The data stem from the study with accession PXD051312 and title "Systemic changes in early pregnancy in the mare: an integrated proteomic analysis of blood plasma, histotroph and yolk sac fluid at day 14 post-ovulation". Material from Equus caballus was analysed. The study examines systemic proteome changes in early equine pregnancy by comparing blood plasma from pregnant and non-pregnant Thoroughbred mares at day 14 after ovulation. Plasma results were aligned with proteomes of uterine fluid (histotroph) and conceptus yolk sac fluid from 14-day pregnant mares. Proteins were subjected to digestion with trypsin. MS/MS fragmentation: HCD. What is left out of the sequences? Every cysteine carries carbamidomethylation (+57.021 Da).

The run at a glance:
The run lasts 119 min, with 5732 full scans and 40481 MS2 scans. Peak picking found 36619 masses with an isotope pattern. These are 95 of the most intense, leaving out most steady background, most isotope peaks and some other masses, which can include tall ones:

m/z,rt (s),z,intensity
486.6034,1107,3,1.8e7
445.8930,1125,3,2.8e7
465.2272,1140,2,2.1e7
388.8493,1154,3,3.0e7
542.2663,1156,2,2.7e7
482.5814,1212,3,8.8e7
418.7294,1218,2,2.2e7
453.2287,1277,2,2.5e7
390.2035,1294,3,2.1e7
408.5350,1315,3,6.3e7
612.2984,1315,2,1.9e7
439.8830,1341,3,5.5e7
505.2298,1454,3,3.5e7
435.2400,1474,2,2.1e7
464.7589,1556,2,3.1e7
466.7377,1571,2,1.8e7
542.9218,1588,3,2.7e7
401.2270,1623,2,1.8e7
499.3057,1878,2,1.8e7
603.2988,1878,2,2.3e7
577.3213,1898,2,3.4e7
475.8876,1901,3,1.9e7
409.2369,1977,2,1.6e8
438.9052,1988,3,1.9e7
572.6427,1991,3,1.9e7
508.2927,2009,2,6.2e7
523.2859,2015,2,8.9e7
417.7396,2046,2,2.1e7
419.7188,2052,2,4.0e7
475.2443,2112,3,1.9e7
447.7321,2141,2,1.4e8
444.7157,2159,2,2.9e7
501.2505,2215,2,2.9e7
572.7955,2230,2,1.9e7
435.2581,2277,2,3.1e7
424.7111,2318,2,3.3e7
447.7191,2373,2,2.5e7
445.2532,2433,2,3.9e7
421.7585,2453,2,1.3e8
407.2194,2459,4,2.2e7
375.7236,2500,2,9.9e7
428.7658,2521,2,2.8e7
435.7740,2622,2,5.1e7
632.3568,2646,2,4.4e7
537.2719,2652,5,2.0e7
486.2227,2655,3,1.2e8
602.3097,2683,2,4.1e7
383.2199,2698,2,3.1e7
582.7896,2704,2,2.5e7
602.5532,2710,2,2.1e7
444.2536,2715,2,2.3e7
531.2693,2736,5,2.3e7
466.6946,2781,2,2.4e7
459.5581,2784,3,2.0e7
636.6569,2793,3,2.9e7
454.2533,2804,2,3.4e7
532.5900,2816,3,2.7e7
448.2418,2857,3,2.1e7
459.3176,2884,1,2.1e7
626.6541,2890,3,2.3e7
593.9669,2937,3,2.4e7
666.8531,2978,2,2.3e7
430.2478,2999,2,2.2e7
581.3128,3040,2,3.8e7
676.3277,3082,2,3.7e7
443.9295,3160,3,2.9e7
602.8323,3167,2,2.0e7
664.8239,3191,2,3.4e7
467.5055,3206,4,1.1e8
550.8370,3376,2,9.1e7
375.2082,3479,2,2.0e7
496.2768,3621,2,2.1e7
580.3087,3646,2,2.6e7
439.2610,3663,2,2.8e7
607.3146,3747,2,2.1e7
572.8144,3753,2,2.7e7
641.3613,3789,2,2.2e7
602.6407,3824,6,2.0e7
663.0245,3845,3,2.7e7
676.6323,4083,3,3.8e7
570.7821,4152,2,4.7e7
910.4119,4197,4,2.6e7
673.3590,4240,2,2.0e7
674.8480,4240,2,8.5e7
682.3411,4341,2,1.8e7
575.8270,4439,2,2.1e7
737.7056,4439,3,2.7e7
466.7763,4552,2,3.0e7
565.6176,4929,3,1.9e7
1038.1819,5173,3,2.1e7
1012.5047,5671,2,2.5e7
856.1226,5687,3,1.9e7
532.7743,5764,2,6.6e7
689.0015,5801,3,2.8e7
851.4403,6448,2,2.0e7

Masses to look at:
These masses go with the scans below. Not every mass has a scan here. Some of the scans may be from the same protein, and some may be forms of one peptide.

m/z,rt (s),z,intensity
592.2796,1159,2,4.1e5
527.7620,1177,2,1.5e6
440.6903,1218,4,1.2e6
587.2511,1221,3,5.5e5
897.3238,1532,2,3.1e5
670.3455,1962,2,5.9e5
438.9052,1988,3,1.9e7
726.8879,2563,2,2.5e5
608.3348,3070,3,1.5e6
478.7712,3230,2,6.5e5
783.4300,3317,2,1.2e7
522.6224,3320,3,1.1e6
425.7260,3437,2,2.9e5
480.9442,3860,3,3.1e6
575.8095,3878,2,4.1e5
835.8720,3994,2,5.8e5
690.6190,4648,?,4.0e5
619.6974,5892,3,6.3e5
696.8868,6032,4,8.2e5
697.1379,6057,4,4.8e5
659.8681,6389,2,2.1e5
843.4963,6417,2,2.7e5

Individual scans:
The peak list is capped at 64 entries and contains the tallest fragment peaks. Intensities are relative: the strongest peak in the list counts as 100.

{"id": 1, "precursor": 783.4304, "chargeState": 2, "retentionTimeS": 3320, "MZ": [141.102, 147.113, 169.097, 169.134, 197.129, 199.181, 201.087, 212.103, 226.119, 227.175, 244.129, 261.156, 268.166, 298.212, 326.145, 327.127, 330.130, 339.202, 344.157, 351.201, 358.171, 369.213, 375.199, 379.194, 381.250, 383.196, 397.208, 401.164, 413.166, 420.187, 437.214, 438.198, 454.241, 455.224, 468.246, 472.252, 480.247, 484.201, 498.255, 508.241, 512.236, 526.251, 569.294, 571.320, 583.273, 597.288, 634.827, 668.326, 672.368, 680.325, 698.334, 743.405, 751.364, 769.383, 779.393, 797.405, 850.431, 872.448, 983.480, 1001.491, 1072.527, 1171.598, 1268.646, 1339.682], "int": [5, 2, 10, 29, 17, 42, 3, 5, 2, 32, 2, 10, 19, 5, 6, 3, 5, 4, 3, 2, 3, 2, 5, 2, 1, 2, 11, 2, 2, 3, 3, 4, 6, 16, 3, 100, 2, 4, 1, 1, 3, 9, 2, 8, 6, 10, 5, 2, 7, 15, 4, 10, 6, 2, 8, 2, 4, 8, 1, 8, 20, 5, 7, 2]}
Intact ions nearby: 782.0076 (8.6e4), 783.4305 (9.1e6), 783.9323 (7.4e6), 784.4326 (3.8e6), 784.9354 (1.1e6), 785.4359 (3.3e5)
Best match: LIAPVAEEATVPNNK
Estimated probability: 0.99
Source protein: L-lactate dehydrogenase (LDHB, A0A3Q2LJK9)
Assigned peaks:
y1: 147.113
y2: 261.156
y3: 375.199
y4: 472.252
y5: 571.320
y6: 672.368
y7: 743.405
y8: 872.448
y9: 1001.491
y10: 1072.527
y11: 1171.598
y12: 1268.646
y12++: 634.827
y13: 1339.682
b2: 227.175
b3: 298.212
y2-NH3: 244.129
y3-NH3: 358.171
y4-H2O: 454.241
y4-NH3: 455.224
y9-H2O: 983.480
a2: 199.181
internal AP-CO: 141.102
internal AP: 169.097
internal PV-CO: 169.134
internal PV: 197.129
internal AE: 201.087
internal PN: 212.103
internal APV: 268.166
internal PNN: 326.145
internal AEE: 330.130
internal APVA: 339.202
internal ATVP: 369.213
internal IAPV: 381.250
internal PVAE: 397.208
internal AEEA: 401.164
internal PVAEE: 526.251
internal PVAEEA: 597.288

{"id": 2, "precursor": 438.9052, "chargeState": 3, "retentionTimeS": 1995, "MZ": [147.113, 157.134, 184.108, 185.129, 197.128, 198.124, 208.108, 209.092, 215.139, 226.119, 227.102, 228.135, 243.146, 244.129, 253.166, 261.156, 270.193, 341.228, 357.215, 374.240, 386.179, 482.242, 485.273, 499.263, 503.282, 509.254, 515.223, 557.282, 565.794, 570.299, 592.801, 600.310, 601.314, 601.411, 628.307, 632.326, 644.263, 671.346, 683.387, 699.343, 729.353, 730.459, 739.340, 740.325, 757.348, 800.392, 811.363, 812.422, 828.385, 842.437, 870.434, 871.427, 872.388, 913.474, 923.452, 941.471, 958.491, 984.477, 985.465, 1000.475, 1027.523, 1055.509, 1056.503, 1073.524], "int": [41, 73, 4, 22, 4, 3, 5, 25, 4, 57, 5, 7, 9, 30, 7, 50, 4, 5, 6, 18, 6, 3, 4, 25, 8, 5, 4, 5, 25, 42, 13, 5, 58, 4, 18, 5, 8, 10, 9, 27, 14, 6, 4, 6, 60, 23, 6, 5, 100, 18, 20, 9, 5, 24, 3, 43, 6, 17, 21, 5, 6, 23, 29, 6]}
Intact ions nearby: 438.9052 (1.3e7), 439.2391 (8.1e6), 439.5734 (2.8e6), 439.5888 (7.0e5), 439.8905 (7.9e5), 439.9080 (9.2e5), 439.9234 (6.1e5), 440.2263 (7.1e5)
Best match: IAFTEHERRR
Estimated probability: 0.35
Source protein: Metal transporter (CNNM2, A0A3Q2H6L2), if the peptide is right
Assigned peaks:
y8++: 565.794
y9++: 601.314
b2: 185.129
b6: 699.343
b7: 828.385
b8: 984.477
y8-NH3++: 557.282
y9-NH3++: 592.801
a2: 157.134
a6: 671.346
a7: 800.392
internal FTEH: 515.223

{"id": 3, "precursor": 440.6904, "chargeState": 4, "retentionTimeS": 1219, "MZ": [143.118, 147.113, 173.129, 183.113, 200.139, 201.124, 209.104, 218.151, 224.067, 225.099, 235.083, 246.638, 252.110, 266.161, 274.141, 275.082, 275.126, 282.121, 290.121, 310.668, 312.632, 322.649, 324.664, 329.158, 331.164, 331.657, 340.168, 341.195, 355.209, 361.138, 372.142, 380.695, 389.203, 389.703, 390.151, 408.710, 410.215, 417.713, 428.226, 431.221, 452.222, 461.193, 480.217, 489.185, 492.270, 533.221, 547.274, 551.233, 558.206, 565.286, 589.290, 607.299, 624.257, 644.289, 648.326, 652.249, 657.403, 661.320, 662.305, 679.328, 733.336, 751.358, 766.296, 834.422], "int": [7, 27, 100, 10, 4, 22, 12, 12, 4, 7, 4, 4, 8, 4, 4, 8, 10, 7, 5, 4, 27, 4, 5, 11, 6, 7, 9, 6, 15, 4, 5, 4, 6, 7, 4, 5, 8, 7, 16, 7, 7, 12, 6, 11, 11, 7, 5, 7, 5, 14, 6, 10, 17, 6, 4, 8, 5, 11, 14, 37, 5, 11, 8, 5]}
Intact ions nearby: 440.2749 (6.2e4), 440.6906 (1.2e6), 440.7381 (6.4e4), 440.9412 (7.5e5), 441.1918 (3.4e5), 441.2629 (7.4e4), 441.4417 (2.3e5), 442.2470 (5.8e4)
Best match: GDRCYNCGGLDHHAK
Estimated probability: 0.99
Source protein: Protein lin-28 homolog A (LIN28A, F7DH54)
Assigned peaks:
y1: 147.113
y2: 218.151
y3: 355.209
y4: 492.270
y4++: 246.638
y5: 607.299
y7++: 389.203
y8: 834.422
y8++: 417.713
b3: 329.158
b4: 489.185
b5: 652.249
b6: 766.296
y2-H2O: 200.139
y2-NH3: 201.124
y5-H2O: 589.290
y7-NH3++: 380.695
y8-H2O++: 408.710
a4: 461.193
a5: 624.257
internal CGG: 275.082
internal DHH: 390.151

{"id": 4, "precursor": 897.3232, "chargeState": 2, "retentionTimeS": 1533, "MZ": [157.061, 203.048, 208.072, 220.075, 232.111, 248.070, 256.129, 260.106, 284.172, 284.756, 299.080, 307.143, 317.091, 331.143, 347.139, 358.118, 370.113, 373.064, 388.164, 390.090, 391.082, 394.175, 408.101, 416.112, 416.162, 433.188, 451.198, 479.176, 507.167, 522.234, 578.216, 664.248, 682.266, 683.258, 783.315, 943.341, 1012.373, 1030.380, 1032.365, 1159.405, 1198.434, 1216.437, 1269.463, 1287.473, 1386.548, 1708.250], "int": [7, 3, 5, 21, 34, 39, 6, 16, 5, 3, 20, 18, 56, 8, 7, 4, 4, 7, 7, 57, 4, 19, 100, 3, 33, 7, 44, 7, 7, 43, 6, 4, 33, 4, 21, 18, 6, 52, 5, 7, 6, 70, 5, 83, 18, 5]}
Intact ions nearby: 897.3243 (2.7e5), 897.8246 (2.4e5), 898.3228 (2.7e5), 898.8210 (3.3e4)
Best match: CSCVAGESCTCAGSCK
Estimated probability: 0.99
Source protein: Metallothionein-1B (P02801)
Assigned peaks:
y2: 307.143
y3: 394.175
y4: 451.198
y5: 522.234
y6: 682.266
y7: 783.315
y8: 943.341
y9: 1030.380
y10: 1159.405
y11: 1216.437
y12: 1287.473
y13: 1386.548
b2: 248.070
b3: 408.101
b4: 507.167
y4-H2O: 433.188
y6-H2O: 664.248
y9-H2O: 1012.373
y11-H2O: 1198.434
y12-H2O: 1269.463
b3-H2O: 390.090
a2: 220.075
a4: 479.176
internal CV-CO: 232.111
internal CV: 260.106
internal CVA: 331.143
internal SCV: 347.139
internal CVAG: 388.164

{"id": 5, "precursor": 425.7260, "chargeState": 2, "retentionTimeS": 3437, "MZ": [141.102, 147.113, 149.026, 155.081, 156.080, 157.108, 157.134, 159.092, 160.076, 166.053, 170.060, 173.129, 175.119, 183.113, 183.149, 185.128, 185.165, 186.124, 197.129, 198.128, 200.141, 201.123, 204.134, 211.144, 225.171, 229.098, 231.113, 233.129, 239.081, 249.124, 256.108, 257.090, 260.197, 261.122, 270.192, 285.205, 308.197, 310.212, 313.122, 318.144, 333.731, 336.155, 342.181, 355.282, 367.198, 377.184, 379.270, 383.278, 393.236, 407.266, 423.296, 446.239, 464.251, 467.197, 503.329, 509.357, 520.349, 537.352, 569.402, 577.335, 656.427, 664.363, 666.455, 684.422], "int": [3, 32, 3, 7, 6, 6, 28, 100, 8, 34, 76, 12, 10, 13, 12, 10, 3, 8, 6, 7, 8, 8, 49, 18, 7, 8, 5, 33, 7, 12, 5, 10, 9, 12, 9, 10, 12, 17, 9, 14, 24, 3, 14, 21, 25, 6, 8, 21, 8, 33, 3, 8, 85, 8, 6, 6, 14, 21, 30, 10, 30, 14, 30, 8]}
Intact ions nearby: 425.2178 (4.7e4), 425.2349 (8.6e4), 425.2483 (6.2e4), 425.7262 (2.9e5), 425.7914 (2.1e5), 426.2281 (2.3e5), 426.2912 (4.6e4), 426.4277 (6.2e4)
Best match: WSLPYGK
Estimated probability: 0.99
Source protein: Sulfotransferase (CHST4, A0A3Q2HU28)
Assigned peaks:
y1: 147.113
y2: 204.134
y3: 367.198
y4: 464.251
y5: 577.335
y6: 664.363
y2-H2O: 186.124
y4-H2O: 446.239
b2-H2O: 256.108
internal PYG: 318.144
immonium W: 159.092

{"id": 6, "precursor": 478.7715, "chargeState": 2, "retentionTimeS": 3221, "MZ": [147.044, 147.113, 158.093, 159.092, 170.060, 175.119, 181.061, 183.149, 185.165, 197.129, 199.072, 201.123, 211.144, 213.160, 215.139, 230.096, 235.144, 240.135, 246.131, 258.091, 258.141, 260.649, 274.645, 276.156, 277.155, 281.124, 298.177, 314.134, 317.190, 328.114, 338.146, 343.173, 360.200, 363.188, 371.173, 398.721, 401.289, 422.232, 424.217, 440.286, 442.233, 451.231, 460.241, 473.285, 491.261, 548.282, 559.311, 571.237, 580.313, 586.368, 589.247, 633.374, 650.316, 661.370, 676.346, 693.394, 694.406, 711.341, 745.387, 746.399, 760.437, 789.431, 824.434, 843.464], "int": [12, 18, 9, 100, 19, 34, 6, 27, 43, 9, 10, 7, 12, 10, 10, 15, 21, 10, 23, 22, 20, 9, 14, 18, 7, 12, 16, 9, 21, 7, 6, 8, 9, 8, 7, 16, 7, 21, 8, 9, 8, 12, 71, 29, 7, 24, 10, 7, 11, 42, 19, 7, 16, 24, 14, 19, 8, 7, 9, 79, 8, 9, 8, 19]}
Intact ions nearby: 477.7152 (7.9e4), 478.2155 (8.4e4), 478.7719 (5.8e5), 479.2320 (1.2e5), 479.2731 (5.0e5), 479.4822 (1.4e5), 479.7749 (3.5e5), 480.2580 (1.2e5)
Best match: LPCILNAR
Estimated probability: 0.99
Source protein: L-lactate dehydrogenase (LDHB, A0A3Q2LJK9)
Assigned peaks:
y1: 175.119
y3: 360.200
y4: 473.285
y5: 586.368
y6: 746.399
y7++: 422.232
b2: 211.144
b3: 371.173
y1-NH3: 158.093
a2: 183.149

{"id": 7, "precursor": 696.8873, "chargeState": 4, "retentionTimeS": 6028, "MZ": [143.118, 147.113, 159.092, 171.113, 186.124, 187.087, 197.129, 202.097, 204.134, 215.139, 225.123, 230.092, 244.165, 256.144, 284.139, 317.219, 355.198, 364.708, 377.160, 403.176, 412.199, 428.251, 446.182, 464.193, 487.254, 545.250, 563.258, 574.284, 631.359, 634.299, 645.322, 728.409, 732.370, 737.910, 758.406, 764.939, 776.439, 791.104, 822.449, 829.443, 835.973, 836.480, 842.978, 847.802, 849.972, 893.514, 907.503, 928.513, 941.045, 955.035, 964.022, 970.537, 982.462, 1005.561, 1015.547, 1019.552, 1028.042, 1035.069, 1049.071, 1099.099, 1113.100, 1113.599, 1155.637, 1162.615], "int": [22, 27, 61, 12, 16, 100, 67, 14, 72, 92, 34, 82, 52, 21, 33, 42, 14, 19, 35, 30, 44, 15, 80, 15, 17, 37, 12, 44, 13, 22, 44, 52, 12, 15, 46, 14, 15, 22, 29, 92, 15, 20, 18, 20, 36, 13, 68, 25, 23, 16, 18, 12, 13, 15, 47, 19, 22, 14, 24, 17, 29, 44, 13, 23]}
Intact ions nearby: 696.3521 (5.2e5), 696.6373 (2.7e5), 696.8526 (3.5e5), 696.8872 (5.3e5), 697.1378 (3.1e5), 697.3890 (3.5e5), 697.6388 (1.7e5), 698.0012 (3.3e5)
Best match: ELGLDQDRIIIRFFPLEPWQIGK with an M+1 precursor
Estimated probability: 0.90
Source protein: D-dopachrome decarboxylase (DDT, F6VPI8)
Assigned peaks:
y1: 147.113
y2: 204.134
y3: 317.219
y5: 631.359
y6: 728.409
y6++: 364.708
y8: 970.537
y19+++: 791.104
y21+++: 847.802
b15++: 907.503
y2-H2O: 186.124
y4-NH3: 428.251
b2-H2O: 225.123
b13-H2O++: 776.439
b14-H2O++: 849.972
b16-H2O++: 955.035
b17-H2O++: 1019.552
a2: 215.139
parent+++: 928.513
internal PWQ: 412.199
internal FPLE: 487.254
immonium W: 159.092

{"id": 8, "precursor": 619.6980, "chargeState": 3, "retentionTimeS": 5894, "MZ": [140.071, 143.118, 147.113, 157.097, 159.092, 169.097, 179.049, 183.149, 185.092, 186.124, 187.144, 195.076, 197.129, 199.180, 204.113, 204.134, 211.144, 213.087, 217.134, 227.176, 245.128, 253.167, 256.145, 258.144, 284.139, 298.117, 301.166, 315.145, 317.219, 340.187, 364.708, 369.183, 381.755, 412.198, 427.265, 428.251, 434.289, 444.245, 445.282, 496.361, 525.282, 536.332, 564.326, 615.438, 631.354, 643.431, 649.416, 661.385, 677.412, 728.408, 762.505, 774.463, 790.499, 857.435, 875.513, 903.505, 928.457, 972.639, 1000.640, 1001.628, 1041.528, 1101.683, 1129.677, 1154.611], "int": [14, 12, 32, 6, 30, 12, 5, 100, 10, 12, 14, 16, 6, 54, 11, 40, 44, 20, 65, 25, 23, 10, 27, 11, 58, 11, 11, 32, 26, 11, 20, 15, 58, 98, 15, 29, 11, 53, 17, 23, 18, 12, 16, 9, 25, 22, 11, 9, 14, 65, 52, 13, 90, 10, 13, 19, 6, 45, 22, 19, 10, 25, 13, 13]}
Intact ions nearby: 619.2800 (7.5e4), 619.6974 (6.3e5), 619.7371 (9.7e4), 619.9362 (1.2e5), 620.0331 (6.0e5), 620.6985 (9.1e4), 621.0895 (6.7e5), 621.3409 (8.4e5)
Best match: IIIRFFPLEPWQIGK
Estimated probability: 0.99
Source protein: D-dopachrome decarboxylase (DDT, F6VPI8)
Assigned peaks:
y1: 147.113
y2: 204.134
y3: 317.219
y4: 445.282
y5: 631.354
y6: 728.408
y6++: 364.708
b2: 227.176
b4: 496.361
b5: 643.431
b6: 790.499
b8: 1000.640
b9: 1129.677
y2-H2O: 186.124
y4-H2O: 427.265
y4-NH3: 428.251
a2: 199.180
a5: 615.438
a6: 762.505
a8: 972.639
a9: 1101.683
internal PLE: 340.187
internal PWQ: 412.198
internal PWQI: 525.282
internal IRFF: 564.326
immonium W: 159.092

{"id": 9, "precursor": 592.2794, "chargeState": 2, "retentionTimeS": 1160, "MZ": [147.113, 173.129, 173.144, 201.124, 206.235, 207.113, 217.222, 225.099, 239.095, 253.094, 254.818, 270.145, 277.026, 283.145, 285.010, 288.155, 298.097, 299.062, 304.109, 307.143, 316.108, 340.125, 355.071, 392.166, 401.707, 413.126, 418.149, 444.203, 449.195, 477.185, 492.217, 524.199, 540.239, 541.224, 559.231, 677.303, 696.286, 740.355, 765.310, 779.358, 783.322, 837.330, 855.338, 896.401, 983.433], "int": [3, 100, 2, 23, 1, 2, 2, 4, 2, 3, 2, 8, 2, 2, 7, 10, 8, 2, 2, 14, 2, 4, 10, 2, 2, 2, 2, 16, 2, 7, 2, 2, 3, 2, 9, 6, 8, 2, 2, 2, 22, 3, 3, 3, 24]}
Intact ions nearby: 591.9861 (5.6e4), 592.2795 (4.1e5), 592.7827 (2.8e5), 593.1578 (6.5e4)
Best match: SISISHDHCK
Estimated probability: 0.99
Source protein: Sulfotransferase (CHST4, A0A3Q2HU28)
Assigned peaks:
y1: 147.113
y2: 307.143
y3: 444.203
y4: 559.231
y5: 696.286
y6: 783.322
y6++: 392.166
y7: 896.401
y8: 983.433
y8++: 492.217
b2: 201.124
b3: 288.155
b7: 740.355
y4-H2O: 541.224
y6-H2O: 765.310
b3-H2O: 270.145
a2: 173.129
internal SH: 225.099
internal HD: 253.094
internal HC: 298.097
internal SHD: 340.125
internal DHC: 413.126
internal SHDH: 477.185

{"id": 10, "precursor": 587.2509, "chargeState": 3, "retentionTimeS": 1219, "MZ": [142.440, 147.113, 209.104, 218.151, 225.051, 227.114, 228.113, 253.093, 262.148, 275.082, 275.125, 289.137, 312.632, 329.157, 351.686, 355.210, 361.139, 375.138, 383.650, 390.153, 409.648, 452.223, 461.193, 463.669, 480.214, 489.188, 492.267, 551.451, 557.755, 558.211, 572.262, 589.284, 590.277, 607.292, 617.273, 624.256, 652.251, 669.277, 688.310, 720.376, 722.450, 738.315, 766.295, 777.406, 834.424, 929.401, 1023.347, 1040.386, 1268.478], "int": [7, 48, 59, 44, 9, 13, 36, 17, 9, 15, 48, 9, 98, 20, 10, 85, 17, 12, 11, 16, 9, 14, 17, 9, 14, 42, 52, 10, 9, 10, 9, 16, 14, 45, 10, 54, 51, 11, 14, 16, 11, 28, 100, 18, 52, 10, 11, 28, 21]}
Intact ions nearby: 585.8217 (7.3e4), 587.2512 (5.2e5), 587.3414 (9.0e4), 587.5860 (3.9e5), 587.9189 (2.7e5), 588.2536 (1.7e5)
Same neutral mass as scan 3, in a different charge state and at about the same time. Recurring here: scan 3's b5, b6, y1, y2, y3, y4, y5 and y8.
Best match: GDRCYNCGGLDHHAK
Estimated probability: 0.99
Source protein: Protein lin-28 homolog A (LIN28A, F7DH54)
Assigned peaks:
y1: 147.113
y2: 218.151
y3: 355.210
y4: 492.267
y5: 607.292
y6: 720.376
y7: 777.406
y8: 834.424
b3: 329.157
b4: 489.188
b5: 652.251
b6: 766.295
b6++: 383.650
b7++: 463.669
b11: 1268.478
y5-H2O: 589.284
y6-H2O++: 351.686
b6-NH3++: 375.138
b9-NH3: 1023.347
a4: 461.193
a5: 624.256
internal HA: 209.104
internal DH: 253.093
internal NC: 275.082
internal HH: 275.125
internal DHH: 390.153

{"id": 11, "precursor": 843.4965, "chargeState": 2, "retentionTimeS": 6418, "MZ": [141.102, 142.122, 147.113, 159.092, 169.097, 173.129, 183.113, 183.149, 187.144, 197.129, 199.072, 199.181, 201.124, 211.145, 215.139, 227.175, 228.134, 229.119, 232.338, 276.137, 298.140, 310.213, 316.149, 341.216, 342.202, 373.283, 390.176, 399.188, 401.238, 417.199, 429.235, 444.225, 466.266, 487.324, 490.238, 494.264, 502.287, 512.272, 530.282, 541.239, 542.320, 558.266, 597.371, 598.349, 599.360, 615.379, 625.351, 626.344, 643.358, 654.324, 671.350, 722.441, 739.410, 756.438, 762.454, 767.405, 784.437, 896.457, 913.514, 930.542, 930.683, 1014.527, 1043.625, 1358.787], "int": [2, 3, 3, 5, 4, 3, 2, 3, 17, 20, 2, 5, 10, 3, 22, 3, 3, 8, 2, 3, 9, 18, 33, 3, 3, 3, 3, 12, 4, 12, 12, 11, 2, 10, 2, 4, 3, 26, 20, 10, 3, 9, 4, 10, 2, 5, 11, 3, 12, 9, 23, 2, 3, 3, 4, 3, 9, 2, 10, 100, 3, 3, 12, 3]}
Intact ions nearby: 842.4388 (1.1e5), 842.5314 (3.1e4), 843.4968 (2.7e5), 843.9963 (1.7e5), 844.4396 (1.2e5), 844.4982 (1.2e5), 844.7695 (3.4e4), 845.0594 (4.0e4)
Best match: ITLSDLIPAFQNLLK
Estimated probability: 0.99
Source protein: a variant or close relative of Protein phosphatase 2 scaffold subunit Aalpha (PPP2R1A, A0A9L0RXT9)
Assigned peaks:
y1: 147.113
y3: 373.283
y4: 487.324
y5: 615.379
y6: 762.454
y8: 930.542
y9: 1043.625
y12: 1358.787
b2: 215.139
b5: 530.282
b6: 643.358
b7: 756.438
y5-NH3: 598.349
y8-NH3: 913.514
b2-H2O: 197.129
b3-H2O: 310.213
b5-H2O: 512.272
b6-H2O: 625.351
a2: 187.144
a5: 502.287
internal PA-CO: 141.102
internal PA: 169.097
internal LS-CO: 173.129
internal LS-H2O: 183.113
internal IP-CO: 183.149
internal LI-CO: 199.181
internal LS: 201.124
internal IP: 211.145
internal LI: 227.175
internal NL: 228.134
internal DL: 229.119
internal LSD-H2O: 298.140
internal LSD: 316.149
internal NLL: 341.216
internal DLI: 342.202
internal FQN: 390.176
internal TLSD: 417.199
internal LSDL: 429.235
internal PAFQ: 444.225
internal PAFQN: 558.266
internal PAFQNL: 671.350

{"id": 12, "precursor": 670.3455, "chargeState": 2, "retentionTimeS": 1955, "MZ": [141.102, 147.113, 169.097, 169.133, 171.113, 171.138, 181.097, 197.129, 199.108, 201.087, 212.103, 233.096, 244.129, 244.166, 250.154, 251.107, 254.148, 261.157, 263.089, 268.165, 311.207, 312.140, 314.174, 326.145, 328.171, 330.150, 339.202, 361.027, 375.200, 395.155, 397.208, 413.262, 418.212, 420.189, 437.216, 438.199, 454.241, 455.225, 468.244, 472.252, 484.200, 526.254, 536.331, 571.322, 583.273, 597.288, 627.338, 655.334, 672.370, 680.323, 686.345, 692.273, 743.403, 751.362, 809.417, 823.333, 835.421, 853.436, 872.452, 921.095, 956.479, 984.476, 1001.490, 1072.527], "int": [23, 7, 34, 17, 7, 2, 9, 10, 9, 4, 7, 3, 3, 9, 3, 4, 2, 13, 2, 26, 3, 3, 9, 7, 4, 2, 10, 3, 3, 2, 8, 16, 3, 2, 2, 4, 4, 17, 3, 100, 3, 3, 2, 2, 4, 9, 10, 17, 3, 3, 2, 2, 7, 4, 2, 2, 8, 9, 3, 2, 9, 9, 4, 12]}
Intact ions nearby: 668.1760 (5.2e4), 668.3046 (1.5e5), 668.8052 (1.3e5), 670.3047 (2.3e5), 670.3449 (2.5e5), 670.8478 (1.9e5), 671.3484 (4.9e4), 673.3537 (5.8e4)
Against scan 1, this peptide measures about 226.17 Da lighter. Recurring here: that scan's y3, y4, y5, y6, y7, y8, y9 and y10.
Best match: APVAEEATVPNNK
Estimated probability: 0.99
Source protein: L-lactate dehydrogenase (LDHB, A0A3Q2LJK9)
Assigned peaks:
y1: 147.113
y2: 261.157
y3: 375.200
y4: 472.252
y5: 571.322
y6: 672.370
y7: 743.403
y8: 872.452
y9: 1001.490
y10: 1072.527
b2: 169.097
b3: 268.165
b4: 339.202
b5: 468.244
b6: 597.288
y2-NH3: 244.129
y4-H2O: 454.241
y4-NH3: 455.225
y6-NH3++: 328.171
b3-H2O: 250.154
b8-H2O: 751.362
a2: 141.102
a4: 311.207
internal PV-CO: 169.133
internal VA: 171.113
internal PV: 197.129
internal AE: 201.087
internal PN: 212.103
internal PNN: 326.145
internal PVAE: 397.208
internal PVAEE: 526.254

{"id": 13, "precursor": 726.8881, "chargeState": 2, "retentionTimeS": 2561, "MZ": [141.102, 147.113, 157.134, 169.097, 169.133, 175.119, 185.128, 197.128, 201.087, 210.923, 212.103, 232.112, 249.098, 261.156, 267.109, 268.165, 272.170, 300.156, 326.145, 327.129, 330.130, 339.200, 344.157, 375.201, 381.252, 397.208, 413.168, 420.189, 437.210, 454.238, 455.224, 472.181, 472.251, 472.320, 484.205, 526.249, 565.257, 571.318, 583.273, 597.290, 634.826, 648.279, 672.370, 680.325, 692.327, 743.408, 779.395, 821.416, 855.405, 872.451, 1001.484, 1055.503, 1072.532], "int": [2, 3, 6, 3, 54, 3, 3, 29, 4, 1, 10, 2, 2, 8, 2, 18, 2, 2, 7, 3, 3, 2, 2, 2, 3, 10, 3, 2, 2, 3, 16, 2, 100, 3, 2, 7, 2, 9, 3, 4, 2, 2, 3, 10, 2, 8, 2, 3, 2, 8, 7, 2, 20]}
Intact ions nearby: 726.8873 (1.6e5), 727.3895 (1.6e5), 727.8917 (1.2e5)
Compared with scan 1, this peptide measures about 113.08 Da lighter. Recurring here: scan 1's y4, y5, y6, y7, y8, y9, y10 and y12++. Shifted by that mass: scan 1's b3 to 185.128 (b2 here).
Best match: IAPVAEEATVPNNK
Estimated probability: 0.99
Source protein: L-lactate dehydrogenase (LDHB, A0A3Q2LJK9)
Assigned peaks:
y1: 147.113
y2: 261.156
y3: 375.201
y4: 472.251
y5: 571.318
y6: 672.370
y7: 743.408
y8: 872.451
y9: 1001.484
y10: 1072.532
y12++: 634.826
b2: 185.128
b4: 381.252
y4-H2O: 454.238
y4-NH3: 455.224
y8-NH3: 855.405
y10-NH3: 1055.503
a2: 157.134
internal AP-CO: 141.102
internal AP: 169.097
internal PV-CO: 169.133
internal PV: 197.128
internal AE: 201.087
internal PN: 212.103
internal APV: 268.165
internal VAE: 300.156
internal PNN: 326.145
internal AEE: 330.130
internal APVA: 339.200
internal PVAE: 397.208
internal PVAEE: 526.249
internal PVAEEA: 597.290

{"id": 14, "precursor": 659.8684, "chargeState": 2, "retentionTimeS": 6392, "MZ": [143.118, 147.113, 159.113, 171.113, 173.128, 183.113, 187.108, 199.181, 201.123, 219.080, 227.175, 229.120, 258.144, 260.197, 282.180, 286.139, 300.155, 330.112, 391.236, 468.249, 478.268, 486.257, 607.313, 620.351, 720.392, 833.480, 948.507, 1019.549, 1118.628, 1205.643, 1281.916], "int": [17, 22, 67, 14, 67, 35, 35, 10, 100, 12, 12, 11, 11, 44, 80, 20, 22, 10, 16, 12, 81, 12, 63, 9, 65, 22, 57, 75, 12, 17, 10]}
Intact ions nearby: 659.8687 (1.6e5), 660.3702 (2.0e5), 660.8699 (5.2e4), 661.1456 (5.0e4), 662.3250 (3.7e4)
Best match: LSVADLIESMLK
Estimated probability: 0.99
Source protein: L-lactate dehydrogenase (LDHB, A0A3Q2LJK9)
Assigned peaks:
y1: 147.113
y2: 260.197
y3: 391.236
y4: 478.268
y5: 607.313
y6: 720.392
y7: 833.480
y8: 948.507
y9: 1019.549
y10: 1118.628
y11: 1205.643
b2: 201.123
b5: 486.257
b2-H2O: 183.113
b3-H2O: 282.180
b5-H2O: 468.249
a2: 173.128
internal VA-CO: 143.118
internal SV-CO: 159.113
internal VA: 171.113
internal SV: 187.108
internal LI-CO: 199.181
internal SM: 219.080
internal LI: 227.175
internal DL: 229.120
internal SVA: 258.144
internal VAD: 286.139
internal ADL: 300.155

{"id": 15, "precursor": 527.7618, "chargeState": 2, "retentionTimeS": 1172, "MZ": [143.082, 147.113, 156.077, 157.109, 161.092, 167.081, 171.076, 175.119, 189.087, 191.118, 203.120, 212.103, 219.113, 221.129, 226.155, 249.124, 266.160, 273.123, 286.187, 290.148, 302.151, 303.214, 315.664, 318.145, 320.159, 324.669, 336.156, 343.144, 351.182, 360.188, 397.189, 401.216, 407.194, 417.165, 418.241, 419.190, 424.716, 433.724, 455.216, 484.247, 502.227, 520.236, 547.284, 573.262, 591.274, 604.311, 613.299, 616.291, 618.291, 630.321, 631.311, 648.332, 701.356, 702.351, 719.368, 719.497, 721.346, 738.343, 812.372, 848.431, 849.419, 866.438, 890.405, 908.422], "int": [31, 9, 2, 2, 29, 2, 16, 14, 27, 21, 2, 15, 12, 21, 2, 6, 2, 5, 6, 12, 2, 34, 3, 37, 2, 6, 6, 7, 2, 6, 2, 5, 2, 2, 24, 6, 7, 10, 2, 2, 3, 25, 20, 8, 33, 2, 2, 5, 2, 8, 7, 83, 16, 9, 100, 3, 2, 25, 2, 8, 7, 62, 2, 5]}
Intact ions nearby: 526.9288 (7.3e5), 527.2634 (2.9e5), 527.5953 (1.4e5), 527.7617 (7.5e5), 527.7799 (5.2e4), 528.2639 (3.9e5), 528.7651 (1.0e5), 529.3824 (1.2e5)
Best match: STFATEDRK
Estimated probability: 0.99
Source protein: Enoyl-CoA hydratase, mitochondrial (ECHS1, F6QV70)
Assigned peaks:
y1: 147.113
y2: 303.214
y3: 418.241
y4: 547.284
y5: 648.332
y5++: 324.669
y6: 719.368
y6++: 360.188
y7: 866.438
y7++: 433.724
y8++: 484.247
b2: 189.087
b3: 336.156
b4: 407.194
y2-NH3: 286.187
y3-NH3: 401.216
y5-H2O: 630.321
y5-NH3: 631.311
y5-H2O++: 315.664
y6-H2O: 701.356
y6-H2O++: 351.182
y7-H2O: 848.431
y7-H2O++: 424.716
b2-H2O: 171.076
b3-H2O: 318.145
b8-H2O: 890.405
a2: 161.092
internal FA-CO: 191.118
internal FA: 219.113
internal TF-CO: 221.129
internal TF: 249.124
internal TFA-H2O: 302.151
internal TFA: 320.159
internal ATED: 417.165
internal TEDR: 502.227

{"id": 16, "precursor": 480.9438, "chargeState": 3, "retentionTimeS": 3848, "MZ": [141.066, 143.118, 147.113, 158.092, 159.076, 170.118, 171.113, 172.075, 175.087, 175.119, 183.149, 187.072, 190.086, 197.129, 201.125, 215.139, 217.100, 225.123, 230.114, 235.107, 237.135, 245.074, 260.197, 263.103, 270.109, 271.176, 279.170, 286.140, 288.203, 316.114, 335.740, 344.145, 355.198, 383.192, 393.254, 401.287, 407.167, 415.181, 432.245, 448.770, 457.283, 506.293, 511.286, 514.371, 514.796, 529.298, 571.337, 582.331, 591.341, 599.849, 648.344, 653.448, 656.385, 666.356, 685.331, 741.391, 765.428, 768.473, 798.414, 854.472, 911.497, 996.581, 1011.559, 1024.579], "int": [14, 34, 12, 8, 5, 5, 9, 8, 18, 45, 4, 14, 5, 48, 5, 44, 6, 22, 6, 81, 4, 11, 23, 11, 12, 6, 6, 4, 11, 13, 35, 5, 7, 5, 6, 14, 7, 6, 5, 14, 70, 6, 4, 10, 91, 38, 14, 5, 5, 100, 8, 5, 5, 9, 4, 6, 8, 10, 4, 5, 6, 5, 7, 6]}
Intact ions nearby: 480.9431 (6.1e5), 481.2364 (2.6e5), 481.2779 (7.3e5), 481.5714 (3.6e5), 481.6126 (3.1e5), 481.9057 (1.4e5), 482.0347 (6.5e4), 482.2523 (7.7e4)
Best match: ELGLDQDRIIIR
Estimated probability: 0.99
Source protein: D-dopachrome decarboxylase (DDT, F6VPI8)
Assigned peaks:
y1: 175.119
y2: 288.203
y3: 401.287
y4: 514.371
y5++: 335.740
y6++: 393.254
y7++: 457.283
y8++: 514.796
y9++: 571.337
y10++: 599.849
y11++: 656.385
y1-NH3: 158.092
y2-NH3: 271.176
y5-NH3: 653.448
y6-NH3: 768.473
y7-NH3++: 448.770
y8-NH3: 1011.559
y10-NH3++: 591.341
b2-H2O: 225.123
a2: 215.139
internal LG-CO: 143.118
internal LG: 171.113
internal GLD: 286.140
Looks chimeric with: DFADEVVHPGDLK, 3+, precursor 481.24. Ions: y1 147.113, y2 260.197, b2 263.103, y4 432.245, y5 529.298, y6 666.356, y7 765.428

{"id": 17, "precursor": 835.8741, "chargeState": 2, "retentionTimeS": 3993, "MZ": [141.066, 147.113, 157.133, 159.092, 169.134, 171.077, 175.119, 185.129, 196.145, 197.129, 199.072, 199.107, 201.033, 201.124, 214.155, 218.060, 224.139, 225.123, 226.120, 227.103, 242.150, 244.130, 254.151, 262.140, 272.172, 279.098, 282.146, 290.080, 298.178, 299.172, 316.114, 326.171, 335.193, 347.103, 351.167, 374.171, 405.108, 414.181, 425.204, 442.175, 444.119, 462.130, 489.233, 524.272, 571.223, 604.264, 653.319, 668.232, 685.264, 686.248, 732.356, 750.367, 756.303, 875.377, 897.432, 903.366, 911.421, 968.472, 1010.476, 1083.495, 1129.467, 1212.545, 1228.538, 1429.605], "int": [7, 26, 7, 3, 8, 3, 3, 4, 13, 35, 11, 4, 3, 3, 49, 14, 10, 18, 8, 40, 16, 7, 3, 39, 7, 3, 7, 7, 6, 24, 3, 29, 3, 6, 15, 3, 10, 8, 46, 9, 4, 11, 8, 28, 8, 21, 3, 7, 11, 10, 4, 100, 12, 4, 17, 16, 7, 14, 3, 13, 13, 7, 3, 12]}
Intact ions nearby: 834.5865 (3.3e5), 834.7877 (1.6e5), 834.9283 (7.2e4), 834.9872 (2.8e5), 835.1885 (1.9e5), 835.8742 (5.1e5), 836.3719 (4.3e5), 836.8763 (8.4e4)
Best match: QLGCEDAFPEVYDK
Estimated probability: 0.99
Source protein: Delta(24)-sterol reductase (DHCR24, A0A9L0SHN5)
Assigned peaks:
y1: 147.113
y2: 262.140
y3: 425.204
y4: 524.272
y5: 653.319
y6: 750.367
y7: 897.432
y8: 968.472
y9: 1083.495
y10: 1212.545
y12: 1429.605
b2: 242.150
b3: 299.172
y2-H2O: 244.130
y6-H2O: 732.356
b2-H2O: 224.139
b2-NH3: 225.123
b3-NH3: 282.146
b4-NH3: 442.175
b5-NH3: 571.223
b6-H2O: 685.264
b6-NH3: 686.248
b7-H2O: 756.303
b8-H2O: 903.366
b10-H2O: 1129.467
b11-H2O: 1228.538
a2: 214.155
internal PE-CO: 199.107
internal GC: 218.060
internal PE: 227.103
internal YD: 279.098
internal CE: 290.080
internal EDA: 316.114
internal PEV: 326.171
internal GCE: 347.103
internal FPE: 374.171
internal CED: 405.108
internal GCED: 462.130
internal PEVY: 489.233
internal PEVYD: 604.264

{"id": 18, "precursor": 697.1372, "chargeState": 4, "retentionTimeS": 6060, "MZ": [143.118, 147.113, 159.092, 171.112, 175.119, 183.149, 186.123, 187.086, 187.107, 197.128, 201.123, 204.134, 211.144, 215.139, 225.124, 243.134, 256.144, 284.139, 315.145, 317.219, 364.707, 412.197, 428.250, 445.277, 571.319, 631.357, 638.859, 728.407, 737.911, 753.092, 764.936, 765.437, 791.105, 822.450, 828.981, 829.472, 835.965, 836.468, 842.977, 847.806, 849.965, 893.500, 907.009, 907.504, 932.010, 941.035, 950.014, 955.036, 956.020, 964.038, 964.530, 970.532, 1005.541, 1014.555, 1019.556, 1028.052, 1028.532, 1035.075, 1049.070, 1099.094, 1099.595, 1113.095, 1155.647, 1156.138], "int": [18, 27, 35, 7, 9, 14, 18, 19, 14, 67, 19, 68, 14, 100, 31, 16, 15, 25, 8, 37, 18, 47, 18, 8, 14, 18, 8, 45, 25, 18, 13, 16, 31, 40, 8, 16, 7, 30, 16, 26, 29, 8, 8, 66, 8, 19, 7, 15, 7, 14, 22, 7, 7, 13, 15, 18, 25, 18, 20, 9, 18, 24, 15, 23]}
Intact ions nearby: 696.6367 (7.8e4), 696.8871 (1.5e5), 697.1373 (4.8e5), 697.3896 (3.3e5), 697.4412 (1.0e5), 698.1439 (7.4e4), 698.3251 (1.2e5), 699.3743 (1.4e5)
Best match: ELGLDQDRIIIRFFPLEPWQIGK with an M+2 precursor
Estimated probability: 0.90
Source protein: D-dopachrome decarboxylase (DDT, F6VPI8)
Assigned peaks:
y1: 147.113
y2: 204.134
y3: 317.219
y4: 445.277
y5: 631.357
y6: 728.407
y6++: 364.707
y8: 970.532
y19+++: 791.105
y21+++: 847.806
b2: 243.134
b15++: 907.504
b16++: 964.038
y2-H2O: 186.123
y2-NH3: 187.107
y4-NH3: 428.250
b2-H2O: 225.124
b14-H2O++: 849.965
b16-H2O++: 955.036
b17-H2O++: 1019.556
a2: 215.139
internal LG-CO: 143.118
internal LG: 171.112
internal PL-CO: 183.149
internal PL: 211.144
internal PW-CO: 256.144
internal PW: 284.139
internal WQ: 315.145
internal PWQ: 412.197
immonium W: 159.092

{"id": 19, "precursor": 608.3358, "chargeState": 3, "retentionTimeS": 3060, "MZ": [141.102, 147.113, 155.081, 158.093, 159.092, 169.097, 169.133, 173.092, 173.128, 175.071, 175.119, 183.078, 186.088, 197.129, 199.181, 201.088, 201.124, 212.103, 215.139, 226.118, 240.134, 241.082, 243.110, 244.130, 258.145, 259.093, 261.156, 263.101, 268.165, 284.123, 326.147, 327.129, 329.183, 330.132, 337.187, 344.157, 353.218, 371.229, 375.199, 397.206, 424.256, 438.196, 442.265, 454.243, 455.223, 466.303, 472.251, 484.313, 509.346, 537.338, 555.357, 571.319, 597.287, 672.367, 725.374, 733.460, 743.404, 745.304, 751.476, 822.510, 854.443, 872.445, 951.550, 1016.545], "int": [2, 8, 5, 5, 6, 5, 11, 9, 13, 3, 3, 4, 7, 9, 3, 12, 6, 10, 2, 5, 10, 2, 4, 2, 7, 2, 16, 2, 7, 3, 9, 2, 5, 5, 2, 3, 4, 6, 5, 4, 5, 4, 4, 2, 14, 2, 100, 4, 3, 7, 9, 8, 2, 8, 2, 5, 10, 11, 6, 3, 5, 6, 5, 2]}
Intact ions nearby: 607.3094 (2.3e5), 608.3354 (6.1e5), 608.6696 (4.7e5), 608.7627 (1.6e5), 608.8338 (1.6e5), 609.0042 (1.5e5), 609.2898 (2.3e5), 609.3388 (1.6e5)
Compared with scan 1, this peptide measures about 257.14 Da heavier. Recurring here: scan 1's y1, y2, y3, y4, y5, y6, y7 and y8. Moved by the same mass: scan 1's b2 to 484.313 (b4 here).
Best match: EKLIAPVAEEATVPNNK
Estimated probability: 0.99
Source protein: L-lactate dehydrogenase (LDHB, A0A3Q2LJK9)
Assigned peaks:
y1: 147.113
y2: 261.156
y3: 375.199
y4: 472.251
y5: 571.319
y6: 672.367
y7: 743.404
y8: 872.445
b2: 258.145
b3: 371.229
b4: 484.313
b7: 751.476
b8: 822.510
b9: 951.550
y2-NH3: 244.130
y4-H2O: 454.243
y4-NH3: 455.223
y8-H2O: 854.443
b2-H2O: 240.134
b3-H2O: 353.218
b4-H2O: 466.303
b5-H2O: 537.338
b7-H2O: 733.460
internal AP-CO: 141.102
internal AT-H2O: 155.081
internal AP: 169.097
internal PV-CO: 169.133
internal AT: 173.092
internal TV-CO: 173.128
internal AE-H2O: 183.078
internal PV: 197.129
internal AE: 201.088
internal TV: 201.124
internal PN: 212.103
internal EE-H2O: 241.082
internal EE: 259.093
internal APV: 268.165
internal PNN: 326.147
internal AEE: 330.132
internal PVAE: 397.206
internal PVAEEA: 597.287

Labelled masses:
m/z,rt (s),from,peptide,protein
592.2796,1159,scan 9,SISISHDHCK,CHST4
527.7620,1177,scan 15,STFATEDRK,ECHS1
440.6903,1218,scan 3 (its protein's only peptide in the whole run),GDRCYNCGGLDHHAK,LIN28A (rests on one peptide)
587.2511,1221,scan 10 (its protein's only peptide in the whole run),GDRCYNCGGLDHHAK,LIN28A (rests on one peptide)
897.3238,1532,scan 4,CSCVAGESCTCAGSCK,Metallothionein-1B (P02801)
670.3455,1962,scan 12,APVAEEATVPNNK,LDHB
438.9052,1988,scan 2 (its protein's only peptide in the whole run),IAFTEHERRR (only a guess),"CNNM2, if the peptide is right (rests on one peptide)"
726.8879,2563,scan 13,IAPVAEEATVPNNK,LDHB
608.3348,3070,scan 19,EKLIAPVAEEATVPNNK,LDHB
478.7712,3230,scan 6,LPCILNAR,LDHB
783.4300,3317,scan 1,LIAPVAEEATVPNNK,LDHB
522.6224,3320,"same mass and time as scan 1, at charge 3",LIAPVAEEATVPNNK,LDHB
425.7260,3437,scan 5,WSLPYGK,CHST4
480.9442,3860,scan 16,ELGLDQDRIIIR,DDT
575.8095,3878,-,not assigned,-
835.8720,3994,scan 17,QLGCEDAFPEVYDK,DHCR24
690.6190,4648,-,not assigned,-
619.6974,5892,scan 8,IIIRFFPLEPWQIGK,DDT
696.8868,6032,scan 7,ELGLDQDRIIIRFFPLEPWQIGK with an M+1 precursor,DDT
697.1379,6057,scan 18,ELGLDQDRIIIRFFPLEPWQIGK with an M+2 precursor,DDT
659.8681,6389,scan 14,LSVADLIESMLK,LDHB
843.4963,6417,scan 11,ITLSDLIPAFQNLLK,a variant or close relative of PPP2R1A

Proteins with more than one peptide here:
- Scans 1, 6, 12, 13, 14 and 19: 6 peptides of L-lactate dehydrogenase (LDHB, A0A3Q2LJK9). These scans cover residues 63-79, 311-322 and 348-355 of its 390 residues.
- Scans 5 and 9: 2 peptides of Sulfotransferase (CHST4, A0A3Q2HU28). These scans cover residues 147-156 and 339-345 of its 392 residues.
- Scans 7, 8, 16 and 18: 3 peptides of D-dopachrome decarboxylase (DDT, F6VPI8). These scans cover residues 88-110 of its 118 residues.